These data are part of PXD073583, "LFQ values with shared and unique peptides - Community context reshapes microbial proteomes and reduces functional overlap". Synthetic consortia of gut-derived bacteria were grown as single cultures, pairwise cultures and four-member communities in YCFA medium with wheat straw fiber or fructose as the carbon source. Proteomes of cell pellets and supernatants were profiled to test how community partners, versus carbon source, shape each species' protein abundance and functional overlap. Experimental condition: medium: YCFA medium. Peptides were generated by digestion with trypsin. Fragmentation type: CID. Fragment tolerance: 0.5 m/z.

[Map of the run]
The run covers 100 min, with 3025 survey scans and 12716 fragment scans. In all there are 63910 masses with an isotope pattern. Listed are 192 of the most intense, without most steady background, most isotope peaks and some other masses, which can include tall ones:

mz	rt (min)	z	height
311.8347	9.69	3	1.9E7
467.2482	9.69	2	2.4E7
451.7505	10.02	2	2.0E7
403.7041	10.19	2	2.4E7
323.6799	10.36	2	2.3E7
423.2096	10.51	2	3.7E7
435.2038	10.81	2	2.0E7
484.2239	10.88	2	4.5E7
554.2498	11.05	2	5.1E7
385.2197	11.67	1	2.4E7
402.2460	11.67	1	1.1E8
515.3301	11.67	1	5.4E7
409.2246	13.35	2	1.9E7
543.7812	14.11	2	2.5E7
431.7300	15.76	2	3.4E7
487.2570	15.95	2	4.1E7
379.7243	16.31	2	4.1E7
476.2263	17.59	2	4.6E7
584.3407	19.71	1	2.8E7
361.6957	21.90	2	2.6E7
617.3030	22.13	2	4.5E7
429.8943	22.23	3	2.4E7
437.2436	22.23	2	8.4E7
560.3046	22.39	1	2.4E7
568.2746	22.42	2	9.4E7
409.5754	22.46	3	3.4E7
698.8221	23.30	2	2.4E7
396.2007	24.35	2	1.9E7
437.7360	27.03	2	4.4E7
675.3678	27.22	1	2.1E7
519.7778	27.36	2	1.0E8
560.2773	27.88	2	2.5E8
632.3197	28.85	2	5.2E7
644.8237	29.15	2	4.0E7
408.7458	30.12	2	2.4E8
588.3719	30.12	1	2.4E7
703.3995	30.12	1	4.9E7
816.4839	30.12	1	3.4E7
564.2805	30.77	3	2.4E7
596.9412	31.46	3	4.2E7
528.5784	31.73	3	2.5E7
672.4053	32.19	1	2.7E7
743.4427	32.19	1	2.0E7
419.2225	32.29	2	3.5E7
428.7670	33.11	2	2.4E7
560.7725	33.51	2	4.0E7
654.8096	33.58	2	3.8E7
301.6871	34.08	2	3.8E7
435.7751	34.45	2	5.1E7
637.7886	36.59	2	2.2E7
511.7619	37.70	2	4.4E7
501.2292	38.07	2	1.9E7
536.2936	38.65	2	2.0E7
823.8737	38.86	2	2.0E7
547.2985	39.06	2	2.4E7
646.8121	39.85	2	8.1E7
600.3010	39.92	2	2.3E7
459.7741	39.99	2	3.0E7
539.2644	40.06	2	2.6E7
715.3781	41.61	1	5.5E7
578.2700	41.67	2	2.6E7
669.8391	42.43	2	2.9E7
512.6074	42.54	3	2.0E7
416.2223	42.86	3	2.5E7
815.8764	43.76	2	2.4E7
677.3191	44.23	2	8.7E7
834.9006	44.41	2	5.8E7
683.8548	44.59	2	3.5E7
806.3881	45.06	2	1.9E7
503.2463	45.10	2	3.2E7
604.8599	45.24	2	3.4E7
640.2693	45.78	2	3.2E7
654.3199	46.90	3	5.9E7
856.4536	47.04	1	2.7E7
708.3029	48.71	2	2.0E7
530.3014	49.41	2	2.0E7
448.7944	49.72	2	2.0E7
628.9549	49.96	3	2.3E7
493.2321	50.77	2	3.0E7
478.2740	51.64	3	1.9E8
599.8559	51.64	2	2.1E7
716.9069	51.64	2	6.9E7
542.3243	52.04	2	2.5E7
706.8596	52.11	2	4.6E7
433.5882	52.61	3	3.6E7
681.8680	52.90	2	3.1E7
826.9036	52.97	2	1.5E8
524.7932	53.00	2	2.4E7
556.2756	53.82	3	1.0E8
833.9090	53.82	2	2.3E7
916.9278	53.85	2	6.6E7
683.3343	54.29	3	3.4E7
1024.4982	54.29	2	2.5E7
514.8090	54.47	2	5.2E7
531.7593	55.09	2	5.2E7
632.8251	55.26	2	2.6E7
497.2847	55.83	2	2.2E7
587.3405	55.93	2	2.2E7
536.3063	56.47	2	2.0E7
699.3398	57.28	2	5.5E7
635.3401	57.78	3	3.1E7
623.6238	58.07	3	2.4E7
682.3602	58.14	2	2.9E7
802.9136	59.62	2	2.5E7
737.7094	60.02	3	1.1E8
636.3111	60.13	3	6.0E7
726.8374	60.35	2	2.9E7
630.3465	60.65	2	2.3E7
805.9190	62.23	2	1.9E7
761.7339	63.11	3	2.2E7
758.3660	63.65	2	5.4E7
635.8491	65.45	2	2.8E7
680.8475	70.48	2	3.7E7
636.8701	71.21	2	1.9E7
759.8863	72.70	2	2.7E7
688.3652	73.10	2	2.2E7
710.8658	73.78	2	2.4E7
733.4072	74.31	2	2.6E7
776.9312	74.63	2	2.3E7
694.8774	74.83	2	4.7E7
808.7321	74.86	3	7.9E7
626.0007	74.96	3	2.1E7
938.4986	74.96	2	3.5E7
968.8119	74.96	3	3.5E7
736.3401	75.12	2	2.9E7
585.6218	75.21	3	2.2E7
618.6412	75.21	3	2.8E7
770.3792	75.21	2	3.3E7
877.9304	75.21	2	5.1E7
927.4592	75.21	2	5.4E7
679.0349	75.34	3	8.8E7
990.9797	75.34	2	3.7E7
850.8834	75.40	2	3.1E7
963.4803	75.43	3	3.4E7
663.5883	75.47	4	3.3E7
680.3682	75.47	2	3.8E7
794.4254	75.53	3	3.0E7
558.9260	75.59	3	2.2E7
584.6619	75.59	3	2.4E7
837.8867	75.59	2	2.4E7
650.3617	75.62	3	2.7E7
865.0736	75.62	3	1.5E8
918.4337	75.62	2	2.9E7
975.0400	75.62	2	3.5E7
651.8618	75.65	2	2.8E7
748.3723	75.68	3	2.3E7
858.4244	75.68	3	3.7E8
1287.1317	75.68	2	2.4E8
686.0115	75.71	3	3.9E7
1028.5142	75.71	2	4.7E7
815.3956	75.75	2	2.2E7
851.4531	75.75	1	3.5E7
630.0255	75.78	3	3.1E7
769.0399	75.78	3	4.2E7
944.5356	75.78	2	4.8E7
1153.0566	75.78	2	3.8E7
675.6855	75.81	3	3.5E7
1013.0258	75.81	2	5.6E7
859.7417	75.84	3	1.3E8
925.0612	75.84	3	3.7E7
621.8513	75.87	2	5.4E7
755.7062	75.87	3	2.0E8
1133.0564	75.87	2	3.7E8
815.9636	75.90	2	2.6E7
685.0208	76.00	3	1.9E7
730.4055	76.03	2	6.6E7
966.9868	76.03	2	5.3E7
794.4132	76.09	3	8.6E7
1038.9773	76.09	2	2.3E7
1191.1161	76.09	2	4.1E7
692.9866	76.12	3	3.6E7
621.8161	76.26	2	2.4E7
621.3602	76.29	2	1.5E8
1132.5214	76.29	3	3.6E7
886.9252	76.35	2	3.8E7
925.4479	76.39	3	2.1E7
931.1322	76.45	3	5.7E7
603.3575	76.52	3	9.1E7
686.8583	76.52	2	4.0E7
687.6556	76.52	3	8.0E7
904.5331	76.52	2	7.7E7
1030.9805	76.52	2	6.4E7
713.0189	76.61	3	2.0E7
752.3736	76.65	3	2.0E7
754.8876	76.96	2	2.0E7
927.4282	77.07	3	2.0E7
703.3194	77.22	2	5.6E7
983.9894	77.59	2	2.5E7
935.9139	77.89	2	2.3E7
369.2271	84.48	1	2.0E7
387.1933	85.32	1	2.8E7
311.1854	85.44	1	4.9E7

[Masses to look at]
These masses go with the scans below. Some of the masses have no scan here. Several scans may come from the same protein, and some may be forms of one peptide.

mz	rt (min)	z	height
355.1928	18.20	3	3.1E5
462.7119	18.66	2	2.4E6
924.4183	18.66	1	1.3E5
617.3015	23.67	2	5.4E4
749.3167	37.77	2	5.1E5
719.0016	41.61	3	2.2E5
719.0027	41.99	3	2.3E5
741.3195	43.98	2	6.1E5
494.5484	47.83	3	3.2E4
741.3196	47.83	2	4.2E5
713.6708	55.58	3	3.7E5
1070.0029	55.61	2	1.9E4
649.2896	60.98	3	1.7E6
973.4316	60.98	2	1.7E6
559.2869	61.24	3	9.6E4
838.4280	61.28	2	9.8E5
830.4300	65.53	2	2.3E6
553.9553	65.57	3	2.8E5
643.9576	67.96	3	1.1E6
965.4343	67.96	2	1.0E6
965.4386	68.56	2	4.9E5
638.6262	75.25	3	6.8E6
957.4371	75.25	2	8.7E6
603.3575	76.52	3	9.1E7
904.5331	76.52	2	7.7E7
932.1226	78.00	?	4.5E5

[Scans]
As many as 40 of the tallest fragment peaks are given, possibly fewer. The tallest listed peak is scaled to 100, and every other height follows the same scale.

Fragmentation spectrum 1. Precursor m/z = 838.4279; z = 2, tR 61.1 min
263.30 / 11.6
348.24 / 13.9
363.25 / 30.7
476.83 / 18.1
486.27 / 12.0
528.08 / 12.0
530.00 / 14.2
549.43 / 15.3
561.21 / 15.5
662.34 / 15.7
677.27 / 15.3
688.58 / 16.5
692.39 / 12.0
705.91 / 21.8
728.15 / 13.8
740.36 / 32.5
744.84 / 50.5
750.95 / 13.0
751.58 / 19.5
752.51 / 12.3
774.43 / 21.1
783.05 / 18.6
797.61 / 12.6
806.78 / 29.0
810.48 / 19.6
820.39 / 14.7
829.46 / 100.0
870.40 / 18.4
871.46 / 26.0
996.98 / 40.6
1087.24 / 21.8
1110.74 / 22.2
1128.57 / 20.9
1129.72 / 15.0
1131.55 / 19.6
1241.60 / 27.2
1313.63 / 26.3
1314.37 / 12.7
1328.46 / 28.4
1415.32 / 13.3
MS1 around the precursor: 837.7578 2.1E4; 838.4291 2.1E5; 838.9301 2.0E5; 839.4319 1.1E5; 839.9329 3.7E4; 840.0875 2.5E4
Candidate: M[Oxidation]EASLEEPAILITDK
Estimated probability: 99%
Protein: Chaperonin GroEL (groEL, A0A1M5YVS5, Butyrivibrio fibrisolvens)
Assignments:
- p-H2O++, 829.46
- y3, 363.25
- y12, 1328.46
- y11, 1241.60
- b12, 1313.63
- b10, 1087.24
- y10, 1128.57
- y8, 870.40
- b6, 677.27
- y10 isotope, 1129.72
- b5-H2O, 530.00
- b3, 348.24

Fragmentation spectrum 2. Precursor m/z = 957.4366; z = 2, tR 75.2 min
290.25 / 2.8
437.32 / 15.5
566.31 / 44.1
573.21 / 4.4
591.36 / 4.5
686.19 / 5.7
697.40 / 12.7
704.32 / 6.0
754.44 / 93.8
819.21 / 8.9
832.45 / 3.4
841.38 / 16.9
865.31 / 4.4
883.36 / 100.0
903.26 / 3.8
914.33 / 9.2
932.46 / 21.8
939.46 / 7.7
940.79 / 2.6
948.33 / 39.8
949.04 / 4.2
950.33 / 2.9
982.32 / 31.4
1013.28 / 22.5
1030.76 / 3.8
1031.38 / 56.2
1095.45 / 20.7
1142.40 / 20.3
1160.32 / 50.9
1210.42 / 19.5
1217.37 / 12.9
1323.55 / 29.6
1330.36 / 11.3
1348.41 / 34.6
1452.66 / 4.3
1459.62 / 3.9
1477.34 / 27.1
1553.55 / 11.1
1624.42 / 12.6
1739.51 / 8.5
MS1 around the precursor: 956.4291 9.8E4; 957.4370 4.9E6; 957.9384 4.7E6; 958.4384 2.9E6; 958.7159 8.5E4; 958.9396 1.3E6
Candidate: TMQTELDLVEGMEFDR
Estimated probability: 99%
Protein: Chaperonin GroEL (groEL, A0A1M5YVS5, Butyrivibrio fibrisolvens)
Assignments:
- y7, 883.36
- y6, 754.44
- b9, 1031.38
- b10, 1160.32
- y4, 566.31
- p-H2O++, 948.33
- b12, 1348.41
- y8, 982.32
- y11, 1323.55
- b13, 1477.34
- b9-H2O, 1013.28
- b8, 932.46
- y9, 1095.45
- b10-H2O, 1142.40
- y10, 1210.42
- y14++, 841.38
- y3, 437.32
- b11, 1217.37
- y5, 697.40
- b14, 1624.42
- b12-H2O, 1330.36
- y13, 1553.55
- b8-H2O, 914.33
- b7, 819.21
- b15, 1739.51
- b6, 704.32
- b6-H2O, 686.19
- b5, 591.36
- b5-H2O, 573.21
- y7-H2O, 865.31
- y12, 1452.66
- b13-H2O, 1459.62
- y14-H2O++, 832.45
- y2, 290.25

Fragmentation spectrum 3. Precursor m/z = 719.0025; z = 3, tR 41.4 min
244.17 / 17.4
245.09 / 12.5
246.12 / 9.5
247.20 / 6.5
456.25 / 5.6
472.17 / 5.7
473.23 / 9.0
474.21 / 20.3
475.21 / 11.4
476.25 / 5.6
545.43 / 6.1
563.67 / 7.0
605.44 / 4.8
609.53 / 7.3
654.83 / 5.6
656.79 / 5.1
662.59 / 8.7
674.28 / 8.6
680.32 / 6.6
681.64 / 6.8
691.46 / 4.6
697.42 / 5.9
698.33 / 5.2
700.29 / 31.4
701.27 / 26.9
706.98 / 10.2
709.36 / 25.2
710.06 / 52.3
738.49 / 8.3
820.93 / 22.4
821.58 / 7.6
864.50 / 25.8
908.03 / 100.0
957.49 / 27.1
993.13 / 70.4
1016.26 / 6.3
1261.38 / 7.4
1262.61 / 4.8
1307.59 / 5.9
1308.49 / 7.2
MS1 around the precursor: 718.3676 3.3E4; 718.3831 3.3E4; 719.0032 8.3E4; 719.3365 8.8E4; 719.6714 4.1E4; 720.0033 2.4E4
Candidate: VAAVSSGDDEVGKM[Oxidation]IADAM[Oxidation]EK
Estimated probability: 99%
Protein: Chaperonin GroEL (groEL, A0A1M5YVS5, Butyrivibrio fibrisolvens)
Assignments:
- y17++, 908.03
- y19++, 993.13
- y18++, 957.49
- y16++, 864.50
- y15++, 820.93
- y19+++, 662.59
- b15++, 738.49
- y10++, 563.67
- y6, 680.32

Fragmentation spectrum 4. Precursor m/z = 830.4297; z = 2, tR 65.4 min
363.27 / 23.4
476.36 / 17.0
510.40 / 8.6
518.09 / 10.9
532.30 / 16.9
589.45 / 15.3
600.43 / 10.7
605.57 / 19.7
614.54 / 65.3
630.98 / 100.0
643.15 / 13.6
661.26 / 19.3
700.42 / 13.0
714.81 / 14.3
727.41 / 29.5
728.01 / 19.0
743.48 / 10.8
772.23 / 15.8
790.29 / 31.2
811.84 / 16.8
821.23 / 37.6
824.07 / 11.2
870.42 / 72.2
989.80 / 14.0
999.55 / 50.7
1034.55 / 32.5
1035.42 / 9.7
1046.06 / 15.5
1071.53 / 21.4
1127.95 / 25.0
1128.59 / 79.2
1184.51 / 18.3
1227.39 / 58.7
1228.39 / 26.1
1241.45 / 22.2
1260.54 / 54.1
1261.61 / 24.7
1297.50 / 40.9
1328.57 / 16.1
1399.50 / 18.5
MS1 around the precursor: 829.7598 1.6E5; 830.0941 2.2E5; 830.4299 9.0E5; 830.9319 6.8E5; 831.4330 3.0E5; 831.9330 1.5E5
Relative to scan 1, the neutral mass is about 16.00 Da lighter. Recurring here: scan 1's y3, y8, y10, y11 and y12. Shifted by that mass: scan 1's b6 to 661.26, b10 to 1071.53, b12 to 1297.50.
Candidate: MEASLEEPAILITDK
Estimated probability: 99%
Protein: Chaperonin GroEL (groEL, A0A1M5YVS5, Butyrivibrio fibrisolvens)
Assignments:
- y10, 1128.59
- y8, 870.42
- y9, 999.55
- b12, 1297.50
- p-H2O++, 821.23
- b7, 790.29
- y3, 363.27
- y11, 1241.45
- b10, 1071.53
- b6, 661.26
- y13, 1399.50
- b11, 1184.51
- y4, 476.36
- b5, 532.30
- y12, 1328.57
- b7-H2O, 772.23
- y5, 589.45
- b6-H2O, 643.15
- y13++, 700.42

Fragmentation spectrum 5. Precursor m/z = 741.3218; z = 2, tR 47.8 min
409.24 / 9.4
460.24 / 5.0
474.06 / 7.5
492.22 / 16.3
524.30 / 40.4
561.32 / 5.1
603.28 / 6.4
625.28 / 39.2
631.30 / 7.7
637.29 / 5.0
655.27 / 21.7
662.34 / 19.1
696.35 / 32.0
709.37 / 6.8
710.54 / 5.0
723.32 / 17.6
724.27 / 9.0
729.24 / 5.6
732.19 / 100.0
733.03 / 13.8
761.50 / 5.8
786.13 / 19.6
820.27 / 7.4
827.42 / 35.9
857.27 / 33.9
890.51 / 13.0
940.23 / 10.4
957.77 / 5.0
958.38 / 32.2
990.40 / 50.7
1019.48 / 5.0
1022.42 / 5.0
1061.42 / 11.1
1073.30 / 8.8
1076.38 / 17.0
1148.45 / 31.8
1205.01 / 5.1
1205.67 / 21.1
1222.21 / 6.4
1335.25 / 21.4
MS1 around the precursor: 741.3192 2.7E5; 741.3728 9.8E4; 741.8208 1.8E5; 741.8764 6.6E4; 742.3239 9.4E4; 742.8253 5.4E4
Candidate: GYISAYMATDM[Oxidation]DK
Estimated probability: 99%
Protein: Chaperonin GroEL (groEL, A0A1M5YVS5, Butyrivibrio fibrisolvens)
Assignments:
- p-H2O++, 732.19
- y8, 990.40
- y4, 524.30
- y5, 625.28
- y7, 827.42
- b8, 857.27
- b9, 958.38
- y6, 696.35
- y10, 1148.45
- b6, 655.27
- b7, 786.13
- b5, 492.22
- y9, 1061.42
- b9-H2O, 940.23
- y3, 409.24
- b10, 1073.30
- y11++, 631.30
- b5-H2O, 474.06
- b6-H2O, 637.29

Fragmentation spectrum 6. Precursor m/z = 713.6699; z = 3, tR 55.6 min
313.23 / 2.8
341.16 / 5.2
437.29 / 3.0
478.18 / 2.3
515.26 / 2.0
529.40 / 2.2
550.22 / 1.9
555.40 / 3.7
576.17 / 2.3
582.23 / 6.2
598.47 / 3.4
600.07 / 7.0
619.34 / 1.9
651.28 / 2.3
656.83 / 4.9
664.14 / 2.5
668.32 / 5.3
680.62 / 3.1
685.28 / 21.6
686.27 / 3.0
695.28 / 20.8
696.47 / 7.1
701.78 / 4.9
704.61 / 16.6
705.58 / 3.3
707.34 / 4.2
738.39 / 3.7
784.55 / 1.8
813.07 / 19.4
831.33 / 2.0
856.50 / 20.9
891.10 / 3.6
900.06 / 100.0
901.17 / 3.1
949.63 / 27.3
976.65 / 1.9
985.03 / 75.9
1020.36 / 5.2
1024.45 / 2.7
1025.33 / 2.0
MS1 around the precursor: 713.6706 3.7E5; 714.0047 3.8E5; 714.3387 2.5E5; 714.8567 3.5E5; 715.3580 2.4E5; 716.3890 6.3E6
Against scan 3, the neutral mass is about 16.00 Da lighter. The peaks in common include scan 3's b15++. Moved by the same mass, divided by the ion's charge: that scan's y10++ to 555.40, y15++ to 813.07, y16++ to 856.50, y17++ to 900.06, y18++ to 949.63.
Candidate: VAAVSSGDDEVGKM[Oxidation]IADAMEK
Estimated probability: 98%
Protein: Chaperonin GroEL (groEL, A0A1M5YVS5, Butyrivibrio fibrisolvens)
Assignments:
- y17++, 900.06
- y19++, 985.03
- y18++, 949.63
- y16++, 856.50
- y15++, 813.07
- b4, 341.16
- b15++, 738.39
- y10++, 555.40
- a4, 313.23
- y5-NH3, 576.17
- y4, 478.18
- b6, 515.26

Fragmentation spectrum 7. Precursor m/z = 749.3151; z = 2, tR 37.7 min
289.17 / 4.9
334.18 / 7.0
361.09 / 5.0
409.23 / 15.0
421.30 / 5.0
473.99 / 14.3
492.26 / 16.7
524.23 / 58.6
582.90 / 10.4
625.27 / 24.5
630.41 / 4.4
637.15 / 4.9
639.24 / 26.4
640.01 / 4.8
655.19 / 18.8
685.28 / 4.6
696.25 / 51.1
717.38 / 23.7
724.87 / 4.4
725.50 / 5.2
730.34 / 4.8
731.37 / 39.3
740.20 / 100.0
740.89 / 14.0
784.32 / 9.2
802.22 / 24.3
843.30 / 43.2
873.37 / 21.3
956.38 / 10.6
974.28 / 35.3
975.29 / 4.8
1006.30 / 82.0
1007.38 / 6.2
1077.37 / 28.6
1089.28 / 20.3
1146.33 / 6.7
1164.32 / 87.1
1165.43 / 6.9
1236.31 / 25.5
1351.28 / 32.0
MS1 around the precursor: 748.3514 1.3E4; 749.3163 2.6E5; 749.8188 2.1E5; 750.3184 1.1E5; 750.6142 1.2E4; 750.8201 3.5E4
Relative to scan 5, the neutral mass is about 15.99 Da heavier. The peaks in common include that scan's b5, b6, y3, y4, y5 and y6. Moved by the same mass: scan 5's b7 to 802.22, b8 to 873.37, b9 to 974.28, b10 to 1089.28, y7 to 843.30.
Candidate: GYISAYM[Oxidation]ATDM[Oxidation]DK
Estimated probability: 99%
Protein: Chaperonin GroEL (groEL, A0A1M5YVS5, Butyrivibrio fibrisolvens)
Assignments:
- p-H2O++, 740.20
- y10, 1164.32
- y8, 1006.30
- y4, 524.23
- y6, 696.25
- y7, 843.30
- b9, 974.28
- b12, 1351.28
- y9, 1077.37
- y11++, 639.24
- b11, 1236.31
- y5, 625.27
- b7, 802.22
- b8, 873.37
- b10, 1089.28
- b6, 655.19
- b5, 492.26
- y3, 409.23
- b5-H2O, 473.99
- b9-H2O, 956.38
- y10++, 582.90
- b7-H2O, 784.32
- b3, 334.18
- y10 isotope, 1165.43
- y10-H2O, 1146.33
- y8 isotope, 1007.38
- b4, 421.30
- b6-H2O, 637.15
- b9 isotope, 975.29
- y11-H2O++, 630.41

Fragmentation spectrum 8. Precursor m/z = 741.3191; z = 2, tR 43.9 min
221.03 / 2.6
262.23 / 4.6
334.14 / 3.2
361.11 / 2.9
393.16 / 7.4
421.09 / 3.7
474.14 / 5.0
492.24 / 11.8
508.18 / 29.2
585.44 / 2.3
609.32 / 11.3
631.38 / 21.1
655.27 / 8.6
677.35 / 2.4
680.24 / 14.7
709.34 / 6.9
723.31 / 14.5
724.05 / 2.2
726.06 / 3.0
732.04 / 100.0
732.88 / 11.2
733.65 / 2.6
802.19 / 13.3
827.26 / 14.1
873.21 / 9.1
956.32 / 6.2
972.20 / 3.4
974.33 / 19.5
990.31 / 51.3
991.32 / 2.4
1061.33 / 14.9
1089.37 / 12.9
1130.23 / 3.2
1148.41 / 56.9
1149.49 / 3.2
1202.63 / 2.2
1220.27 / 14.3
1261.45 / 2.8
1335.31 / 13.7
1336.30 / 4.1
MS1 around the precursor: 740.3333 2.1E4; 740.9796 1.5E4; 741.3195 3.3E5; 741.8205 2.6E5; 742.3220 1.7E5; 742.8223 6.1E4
Same precursor as scan 5, but 4 min earlier. A modification may sit on another residue here, which would move the fragments between the two sites. Recurring here: scan 5's b5, b6, y7, y8, y9, y10 and y11++.
Candidate: GYISAYM[Oxidation]ATDMDK
Estimated probability: 99%
Protein: Chaperonin GroEL (groEL, A0A1M5YVS5, Butyrivibrio fibrisolvens)
Assignments:
- p-H2O++, 732.04
- y10, 1148.41
- y8, 990.31
- y4, 508.18
- y11++, 631.38
- b9, 974.33
- y9, 1061.33
- y6, 680.24
- y7, 827.26
- b12, 1335.31
- b7, 802.19
- b10, 1089.37
- b5, 492.24
- y5, 609.32
- b8, 873.21
- b6, 655.27
- b9-H2O, 956.32
- b5-H2O, 474.14
- y2, 262.23
- b12 isotope, 1336.30
- b4, 421.09
- y8-H2O, 972.20
- b3, 334.14
- y10 isotope, 1149.49
- y11, 1261.45
- b2, 221.03
- y8 isotope, 991.32

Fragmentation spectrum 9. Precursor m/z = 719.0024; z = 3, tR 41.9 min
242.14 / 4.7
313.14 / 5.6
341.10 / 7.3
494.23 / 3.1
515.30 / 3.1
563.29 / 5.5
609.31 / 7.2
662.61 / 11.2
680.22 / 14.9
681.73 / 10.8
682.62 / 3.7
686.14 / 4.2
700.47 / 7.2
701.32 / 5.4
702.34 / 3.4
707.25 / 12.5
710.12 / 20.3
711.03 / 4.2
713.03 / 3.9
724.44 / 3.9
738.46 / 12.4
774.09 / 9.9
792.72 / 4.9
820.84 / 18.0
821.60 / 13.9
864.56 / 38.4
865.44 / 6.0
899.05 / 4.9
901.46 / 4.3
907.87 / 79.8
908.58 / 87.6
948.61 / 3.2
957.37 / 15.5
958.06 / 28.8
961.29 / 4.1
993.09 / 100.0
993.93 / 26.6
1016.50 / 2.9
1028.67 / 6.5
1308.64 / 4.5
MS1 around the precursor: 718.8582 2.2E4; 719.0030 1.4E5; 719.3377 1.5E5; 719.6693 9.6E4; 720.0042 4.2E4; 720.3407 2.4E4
The same precursor as scan 3. Recurring here: scan 3's y6, y10++, y15++, y16++, y17++, y18++, y19++ and y19+++.
Candidate: VAAVSSGDDEVGKM[Oxidation]IADAM[Oxidation]EK
Estimated probability: 99%
Protein: Chaperonin GroEL (groEL, A0A1M5YVS5, Butyrivibrio fibrisolvens)
Assignments:
- y19++, 993.09
- y17++, 907.87
- y16++, 864.56
- y15++, 820.84
- y18++, 957.37
- y6, 680.22
- b15++, 738.46
- y19+++, 662.61
- b14++, 681.73
- b16++, 774.09
- b4, 341.10
- y5, 609.31
- y20++, 1028.67
- a4, 313.14
- y10++, 563.29
- y17-H2O++, 899.05
- b3, 242.14
- y20+++, 686.14
- p-H2O+++, 713.03
- y4, 494.23
- b6, 515.30

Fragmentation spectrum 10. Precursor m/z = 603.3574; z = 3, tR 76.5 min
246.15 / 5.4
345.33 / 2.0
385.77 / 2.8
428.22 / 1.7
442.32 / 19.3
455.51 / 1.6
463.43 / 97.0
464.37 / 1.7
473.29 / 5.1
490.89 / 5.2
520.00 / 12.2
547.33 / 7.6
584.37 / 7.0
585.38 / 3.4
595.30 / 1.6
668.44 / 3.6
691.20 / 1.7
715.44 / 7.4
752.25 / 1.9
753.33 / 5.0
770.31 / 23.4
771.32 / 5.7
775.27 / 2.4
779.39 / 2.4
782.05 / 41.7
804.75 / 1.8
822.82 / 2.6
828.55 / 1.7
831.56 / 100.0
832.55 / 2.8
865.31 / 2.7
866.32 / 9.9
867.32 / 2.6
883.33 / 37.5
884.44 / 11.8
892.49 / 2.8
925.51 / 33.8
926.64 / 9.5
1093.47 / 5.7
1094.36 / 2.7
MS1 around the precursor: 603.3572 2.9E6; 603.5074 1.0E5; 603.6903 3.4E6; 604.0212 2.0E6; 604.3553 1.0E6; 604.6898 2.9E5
Candidate: ISNINDILPLLEQVVK
Estimated probability: 99%
Protein: Chaperonin GroEL (groEL, A0A1M5YVS5, Butyrivibrio fibrisolvens)
Assignments:
- b15++, 831.56
- y8++, 463.43
- b14++, 782.05
- b8, 883.33
- y8, 925.51
- b7, 770.31
- b8++, 442.32
- y9++, 520.00
- b8 isotope, 884.44
- b8-NH3, 866.32
- y8 isotope, 926.64
- b10++, 547.33
- y6, 715.44
- y5-H2O, 584.37
- b10, 1093.47
- b7 isotope, 771.32
- y2, 246.15
- b9++, 490.89
- y4, 473.29
- b7-NH3, 753.33
- b12++, 668.44
- y5-H2O isotope, 585.38
- b10 isotope, 1094.36
- b8-NH3 isotope, 867.32
- y3, 345.33
- b4, 428.22
- y7, 828.55

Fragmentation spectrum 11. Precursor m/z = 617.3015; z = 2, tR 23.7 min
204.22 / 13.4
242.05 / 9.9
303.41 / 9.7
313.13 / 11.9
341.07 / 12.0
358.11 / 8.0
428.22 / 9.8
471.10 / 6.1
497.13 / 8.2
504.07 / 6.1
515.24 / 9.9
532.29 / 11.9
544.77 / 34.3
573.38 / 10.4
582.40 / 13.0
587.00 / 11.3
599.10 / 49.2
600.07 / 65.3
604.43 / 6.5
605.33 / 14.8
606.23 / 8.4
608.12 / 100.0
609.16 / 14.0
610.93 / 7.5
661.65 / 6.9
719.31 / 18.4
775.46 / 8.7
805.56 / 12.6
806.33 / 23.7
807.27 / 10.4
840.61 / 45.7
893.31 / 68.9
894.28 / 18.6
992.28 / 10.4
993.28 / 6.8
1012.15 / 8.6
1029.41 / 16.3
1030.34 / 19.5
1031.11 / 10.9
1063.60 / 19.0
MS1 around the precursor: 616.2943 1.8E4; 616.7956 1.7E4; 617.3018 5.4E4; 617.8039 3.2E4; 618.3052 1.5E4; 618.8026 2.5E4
Compared with scan 6, the neutral mass is about 905.40 Da lighter. The peaks in common include scan 6's b4 and b6. Moved by the same mass, divided by the ion's charge: that scan's y19++ to 532.29 (y11++ here).
Candidate: VAAVSSGDDEVGK
Estimated probability: 99%
Protein: Chaperonin GroEL (groEL, A0A1M5YVS5, Butyrivibrio fibrisolvens)
Assignments:
- p-H2O++, 608.12
- y9, 893.31
- y8, 806.33
- b11, 1030.34
- y11, 1063.60
- y9 isotope, 894.28
- y7, 719.31
- y2, 204.22
- b4, 341.07
- a4, 313.13
- y11++, 532.29
- y10, 992.28
- y8 isotope, 807.27
- b6, 515.24
- b3, 242.05
- b5, 428.22
- y3, 303.41
- b6-H2O or y10++, 497.13
- y10 isotope, 993.28

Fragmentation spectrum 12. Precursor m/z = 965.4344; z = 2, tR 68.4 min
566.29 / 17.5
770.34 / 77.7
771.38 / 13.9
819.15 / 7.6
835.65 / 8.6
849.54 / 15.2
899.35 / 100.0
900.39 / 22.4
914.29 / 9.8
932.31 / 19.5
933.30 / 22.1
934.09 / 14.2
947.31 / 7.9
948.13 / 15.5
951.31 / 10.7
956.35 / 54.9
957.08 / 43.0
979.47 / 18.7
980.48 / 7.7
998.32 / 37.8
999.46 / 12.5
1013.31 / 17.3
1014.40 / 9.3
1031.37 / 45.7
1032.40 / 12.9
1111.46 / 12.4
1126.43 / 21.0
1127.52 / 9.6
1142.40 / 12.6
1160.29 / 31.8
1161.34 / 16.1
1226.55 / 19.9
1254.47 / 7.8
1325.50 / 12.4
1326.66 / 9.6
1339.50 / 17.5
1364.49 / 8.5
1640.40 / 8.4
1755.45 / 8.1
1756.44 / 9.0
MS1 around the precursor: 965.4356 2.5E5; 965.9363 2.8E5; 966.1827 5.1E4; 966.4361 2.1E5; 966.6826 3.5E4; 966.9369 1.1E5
Against scan 2, the neutral mass is about 16.00 Da heavier. The peaks in common include that scan's b7, b8, b9, b10 and y4. Shifted by that mass: scan 2's b12 to 1364.49, b14 to 1640.40, b15 to 1755.45, y6 to 770.34, y7 to 899.35.
Candidate: TMQTELDLVEGM[Oxidation]EFDR
Estimated probability: 99%
Protein: Chaperonin GroEL (groEL, A0A1M5YVS5, Butyrivibrio fibrisolvens)
Assignments:
- y7, 899.35
- y6, 770.34
- p-H2O++, 956.35
- b9, 1031.37
- y8, 998.32
- b10, 1160.29
- y7 isotope, 900.39
- y10, 1226.55
- b8, 932.31
- y4, 566.29
- y11, 1339.50
- b9-H2O, 1013.31
- b10 isotope, 1161.34
- y14++, 849.54
- y6 isotope, 771.38
- b9 isotope, 1032.40
- b10-H2O, 1142.40
- y8 isotope, 999.46
- y9, 1111.46
- b8-H2O, 914.29
- b15 isotope, 1756.44
- b12, 1364.49
- b14, 1640.40
- b15, 1755.45
- b7, 819.15

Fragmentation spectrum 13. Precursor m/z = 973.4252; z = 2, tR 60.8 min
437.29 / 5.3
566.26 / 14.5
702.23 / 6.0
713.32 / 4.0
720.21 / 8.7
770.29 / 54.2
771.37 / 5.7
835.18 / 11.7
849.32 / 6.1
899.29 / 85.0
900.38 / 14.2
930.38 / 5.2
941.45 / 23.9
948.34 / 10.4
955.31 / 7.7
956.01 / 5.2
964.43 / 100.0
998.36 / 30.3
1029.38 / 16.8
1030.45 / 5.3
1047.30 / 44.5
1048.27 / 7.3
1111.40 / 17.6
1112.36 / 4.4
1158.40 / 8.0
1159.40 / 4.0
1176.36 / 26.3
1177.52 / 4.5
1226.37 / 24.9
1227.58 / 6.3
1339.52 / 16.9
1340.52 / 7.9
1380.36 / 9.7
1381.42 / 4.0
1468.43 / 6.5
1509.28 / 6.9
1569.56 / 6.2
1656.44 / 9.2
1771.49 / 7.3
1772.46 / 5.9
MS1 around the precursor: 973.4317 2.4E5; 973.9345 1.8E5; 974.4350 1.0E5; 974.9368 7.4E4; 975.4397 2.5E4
Compared with scan 12, the neutral mass is about 15.98 Da heavier. Shared peaks include scan 12's y4, y6, y7, y8, y9, y10, y11 and y14++. Shifted by that mass: scan 12's b7 to 835.18, b8 to 948.34, b9 to 1047.30, b10 to 1176.36, b12 to 1380.36.
Candidate: TM[Oxidation]QTELDLVEGM[Oxidation]EFDR
Estimated probability: 90%
Protein: Chaperonin GroEL (groEL, A0A1M5YVS5, Butyrivibrio fibrisolvens)
Assignments:
- p-H2O++, 964.43
- y7, 899.29
- y6, 770.29
- b9, 1047.30
- y8, 998.36
- b10, 1176.36
- y10, 1226.37
- y9, 1111.40
- y11, 1339.52
- b9-H2O, 1029.38
- y4, 566.26
- y7 isotope, 900.38
- b7, 835.18
- b8, 948.34
- b12, 1380.36
- b14, 1656.44
- b6, 720.21
- b10-H2O, 1158.40
- y11 isotope, 1340.52
- b15, 1771.49
- b9 isotope, 1048.27
- b13, 1509.28
- y12, 1468.43
- y13, 1569.56
- y14++, 849.32
- b6-H2O, 702.23
- b15 isotope, 1772.46
- y6 isotope, 771.37
- y3, 437.29
- b8-H2O, 930.38
- b10 isotope, 1177.52
- y9 isotope, 1112.36
- b12 isotope, 1381.42
- y5, 713.32

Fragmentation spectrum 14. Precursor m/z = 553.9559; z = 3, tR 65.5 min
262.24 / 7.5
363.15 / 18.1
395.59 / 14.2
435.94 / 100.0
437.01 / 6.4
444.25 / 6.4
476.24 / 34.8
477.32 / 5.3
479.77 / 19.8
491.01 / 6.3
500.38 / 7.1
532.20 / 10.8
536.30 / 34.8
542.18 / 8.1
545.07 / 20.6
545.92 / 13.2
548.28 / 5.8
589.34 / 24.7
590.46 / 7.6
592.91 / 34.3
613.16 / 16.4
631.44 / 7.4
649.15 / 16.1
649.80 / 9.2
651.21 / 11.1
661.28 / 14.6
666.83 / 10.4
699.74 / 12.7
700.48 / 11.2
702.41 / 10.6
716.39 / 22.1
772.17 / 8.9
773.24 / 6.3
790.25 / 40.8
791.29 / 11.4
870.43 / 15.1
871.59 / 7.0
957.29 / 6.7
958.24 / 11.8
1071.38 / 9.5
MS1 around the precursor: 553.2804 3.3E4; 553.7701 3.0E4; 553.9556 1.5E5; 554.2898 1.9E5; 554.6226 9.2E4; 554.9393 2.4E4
The same neutral mass as scan 4, at another charge and at about the same time. Recurring here: that scan's b6, b7, b10, y3, y4, y5, y8 and y13++.
Candidate: MEASLEEPAILITDK
Estimated probability: 99%
Protein: Chaperonin GroEL (groEL, A0A1M5YVS5, Butyrivibrio fibrisolvens)
Assignments:
- y8++, 435.94
- b7, 790.25
- b10++, 536.30
- y4, 476.24
- b11++, 592.91
- y5, 589.34
- b9++, 479.77
- y3, 363.15
- b12++, 649.15
- y8, 870.43
- b6, 661.28
- b7++, 395.59
- b13++, 699.74
- b9, 958.24
- b7 isotope, 791.29
- y13++, 700.48
- b5, 532.20
- y6, 702.41
- b10, 1071.38
- y5 isotope, 590.46
- y2, 262.24
- y9++, 500.38
- y8 isotope, 871.59
- b8++, 444.25
- y4 isotope, 477.32

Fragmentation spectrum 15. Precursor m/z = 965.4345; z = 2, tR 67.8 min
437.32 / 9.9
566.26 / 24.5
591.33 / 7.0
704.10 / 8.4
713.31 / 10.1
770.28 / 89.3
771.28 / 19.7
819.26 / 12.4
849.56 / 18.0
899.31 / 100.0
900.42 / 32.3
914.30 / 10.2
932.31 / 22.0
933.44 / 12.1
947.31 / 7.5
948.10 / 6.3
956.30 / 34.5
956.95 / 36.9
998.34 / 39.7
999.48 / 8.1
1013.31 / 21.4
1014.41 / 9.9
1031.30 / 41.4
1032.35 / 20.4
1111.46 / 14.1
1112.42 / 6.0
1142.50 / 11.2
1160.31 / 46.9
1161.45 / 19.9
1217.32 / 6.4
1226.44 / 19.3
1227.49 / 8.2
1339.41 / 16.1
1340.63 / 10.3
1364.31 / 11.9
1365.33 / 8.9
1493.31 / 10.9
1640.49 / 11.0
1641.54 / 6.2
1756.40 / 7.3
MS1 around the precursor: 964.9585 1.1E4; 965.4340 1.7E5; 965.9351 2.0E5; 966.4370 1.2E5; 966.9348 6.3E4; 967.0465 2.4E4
Same precursor as scan 12. Shared peaks include that scan's y4, y6, y7, y8, y9, y10, y11 and y14++.
Candidate: TMQTELDLVEGM[Oxidation]EFDR
Estimated probability: 99%
Protein: Chaperonin GroEL (groEL, A0A1M5YVS5, Butyrivibrio fibrisolvens)
Assignments:
- y7, 899.31
- y6, 770.28
- b10, 1160.31
- b9, 1031.30
- y8, 998.34
- p-H2O++, 956.30
- y7 isotope, 900.42
- y4, 566.26
- b8, 932.31
- b9-H2O, 1013.31
- b9 isotope, 1032.35
- b10 isotope, 1161.45
- y6 isotope, 771.28
- y10, 1226.44
- y14++, 849.56
- y11, 1339.41
- y9, 1111.46
- b7, 819.26
- b8 isotope, 933.44
- b12, 1364.31
- b10-H2O, 1142.50
- b14, 1640.49
- b13, 1493.31
- b8-H2O, 914.30
- y5, 713.31
- y3, 437.32
- b12 isotope, 1365.33
- b6, 704.10
- y10 isotope, 1227.49
- y8 isotope, 999.48
- b5, 591.33
- b11, 1217.32
- b14 isotope, 1641.54
- y9 isotope, 1112.42

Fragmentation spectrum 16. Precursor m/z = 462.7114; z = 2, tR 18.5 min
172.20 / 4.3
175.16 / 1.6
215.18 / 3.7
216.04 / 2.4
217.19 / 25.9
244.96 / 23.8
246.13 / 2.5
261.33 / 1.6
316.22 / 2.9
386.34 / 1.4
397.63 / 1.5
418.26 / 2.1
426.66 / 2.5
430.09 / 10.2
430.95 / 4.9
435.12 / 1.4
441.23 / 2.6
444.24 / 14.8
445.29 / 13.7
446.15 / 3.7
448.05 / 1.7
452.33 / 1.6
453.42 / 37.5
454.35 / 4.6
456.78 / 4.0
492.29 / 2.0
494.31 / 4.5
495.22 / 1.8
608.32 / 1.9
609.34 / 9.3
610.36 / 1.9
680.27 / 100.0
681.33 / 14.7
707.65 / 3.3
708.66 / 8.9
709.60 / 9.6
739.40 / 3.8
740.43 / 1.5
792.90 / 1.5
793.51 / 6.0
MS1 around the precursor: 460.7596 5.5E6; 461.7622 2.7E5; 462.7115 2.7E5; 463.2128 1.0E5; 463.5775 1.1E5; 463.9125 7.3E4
Compared with scan 9, this peptide measures about 1230.58 Da lighter. The peaks in common include scan 9's y4, y5 and y6.
Candidate: MIADAM[Oxidation]EK
Estimated probability: 95%
Protein: Chaperonin GroEL (groEL, A0A1M5YVS5, Butyrivibrio fibrisolvens)
Assignments:
- y6, 680.27
- p-H2O++, 453.42
- a2, 217.19
- b2, 244.96
- y6 isotope, 681.33
- y5, 609.34
- y7, 793.51
- y4, 494.31
- b3, 316.22
- y5 isotope, 610.36
- y4 isotope, 495.22

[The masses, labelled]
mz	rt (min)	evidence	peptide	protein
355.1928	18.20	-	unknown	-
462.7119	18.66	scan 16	MIADAM[Oxidation]EK	groEL
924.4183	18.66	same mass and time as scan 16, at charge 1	MIADAM[Oxidation]EK	groEL
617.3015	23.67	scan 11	VAAVSSGDDEVGK	groEL
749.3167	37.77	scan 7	GYISAYM[Oxidation]ATDM[Oxidation]DK	groEL
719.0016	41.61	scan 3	VAAVSSGDDEVGKM[Oxidation]IADAM[Oxidation]EK	groEL
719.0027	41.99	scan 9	VAAVSSGDDEVGKM[Oxidation]IADAM[Oxidation]EK	groEL
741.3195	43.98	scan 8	GYISAYM[Oxidation]ATDMDK	groEL
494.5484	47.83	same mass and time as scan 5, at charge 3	GYISAYMATDM[Oxidation]DK	groEL
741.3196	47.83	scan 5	GYISAYMATDM[Oxidation]DK	groEL
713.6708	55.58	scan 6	VAAVSSGDDEVGKM[Oxidation]IADAMEK	groEL
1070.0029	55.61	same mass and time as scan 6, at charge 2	VAAVSSGDDEVGKM[Oxidation]IADAMEK	groEL
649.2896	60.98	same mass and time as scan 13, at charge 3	TM[Oxidation]QTELDLVEGM[Oxidation]EFDR	groEL
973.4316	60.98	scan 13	TM[Oxidation]QTELDLVEGM[Oxidation]EFDR	groEL
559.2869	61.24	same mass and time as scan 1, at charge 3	M[Oxidation]EASLEEPAILITDK	groEL
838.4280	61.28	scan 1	M[Oxidation]EASLEEPAILITDK	groEL
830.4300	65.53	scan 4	MEASLEEPAILITDK	groEL
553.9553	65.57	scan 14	MEASLEEPAILITDK	groEL
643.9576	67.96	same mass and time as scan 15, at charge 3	TMQTELDLVEGM[Oxidation]EFDR	groEL
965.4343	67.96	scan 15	TMQTELDLVEGM[Oxidation]EFDR	groEL
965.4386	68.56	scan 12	TMQTELDLVEGM[Oxidation]EFDR	groEL
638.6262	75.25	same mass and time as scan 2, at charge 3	TMQTELDLVEGMEFDR	groEL
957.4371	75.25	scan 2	TMQTELDLVEGMEFDR	groEL
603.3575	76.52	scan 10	ISNINDILPLLEQVVK	groEL
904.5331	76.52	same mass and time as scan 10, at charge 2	ISNINDILPLLEQVVK	groEL
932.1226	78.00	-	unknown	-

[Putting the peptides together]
- Scans 1, 2, 3, 4, 5, 6, 7, 8, 9, 10, 11, 12, 13, 14, 15 and 16: 7 peptides of Chaperonin GroEL (groEL, A0A1M5YVS5, Butyrivibrio fibrisolvens). These scans cover residues 146-166, 180-223 and 225-240 of its 538 residues.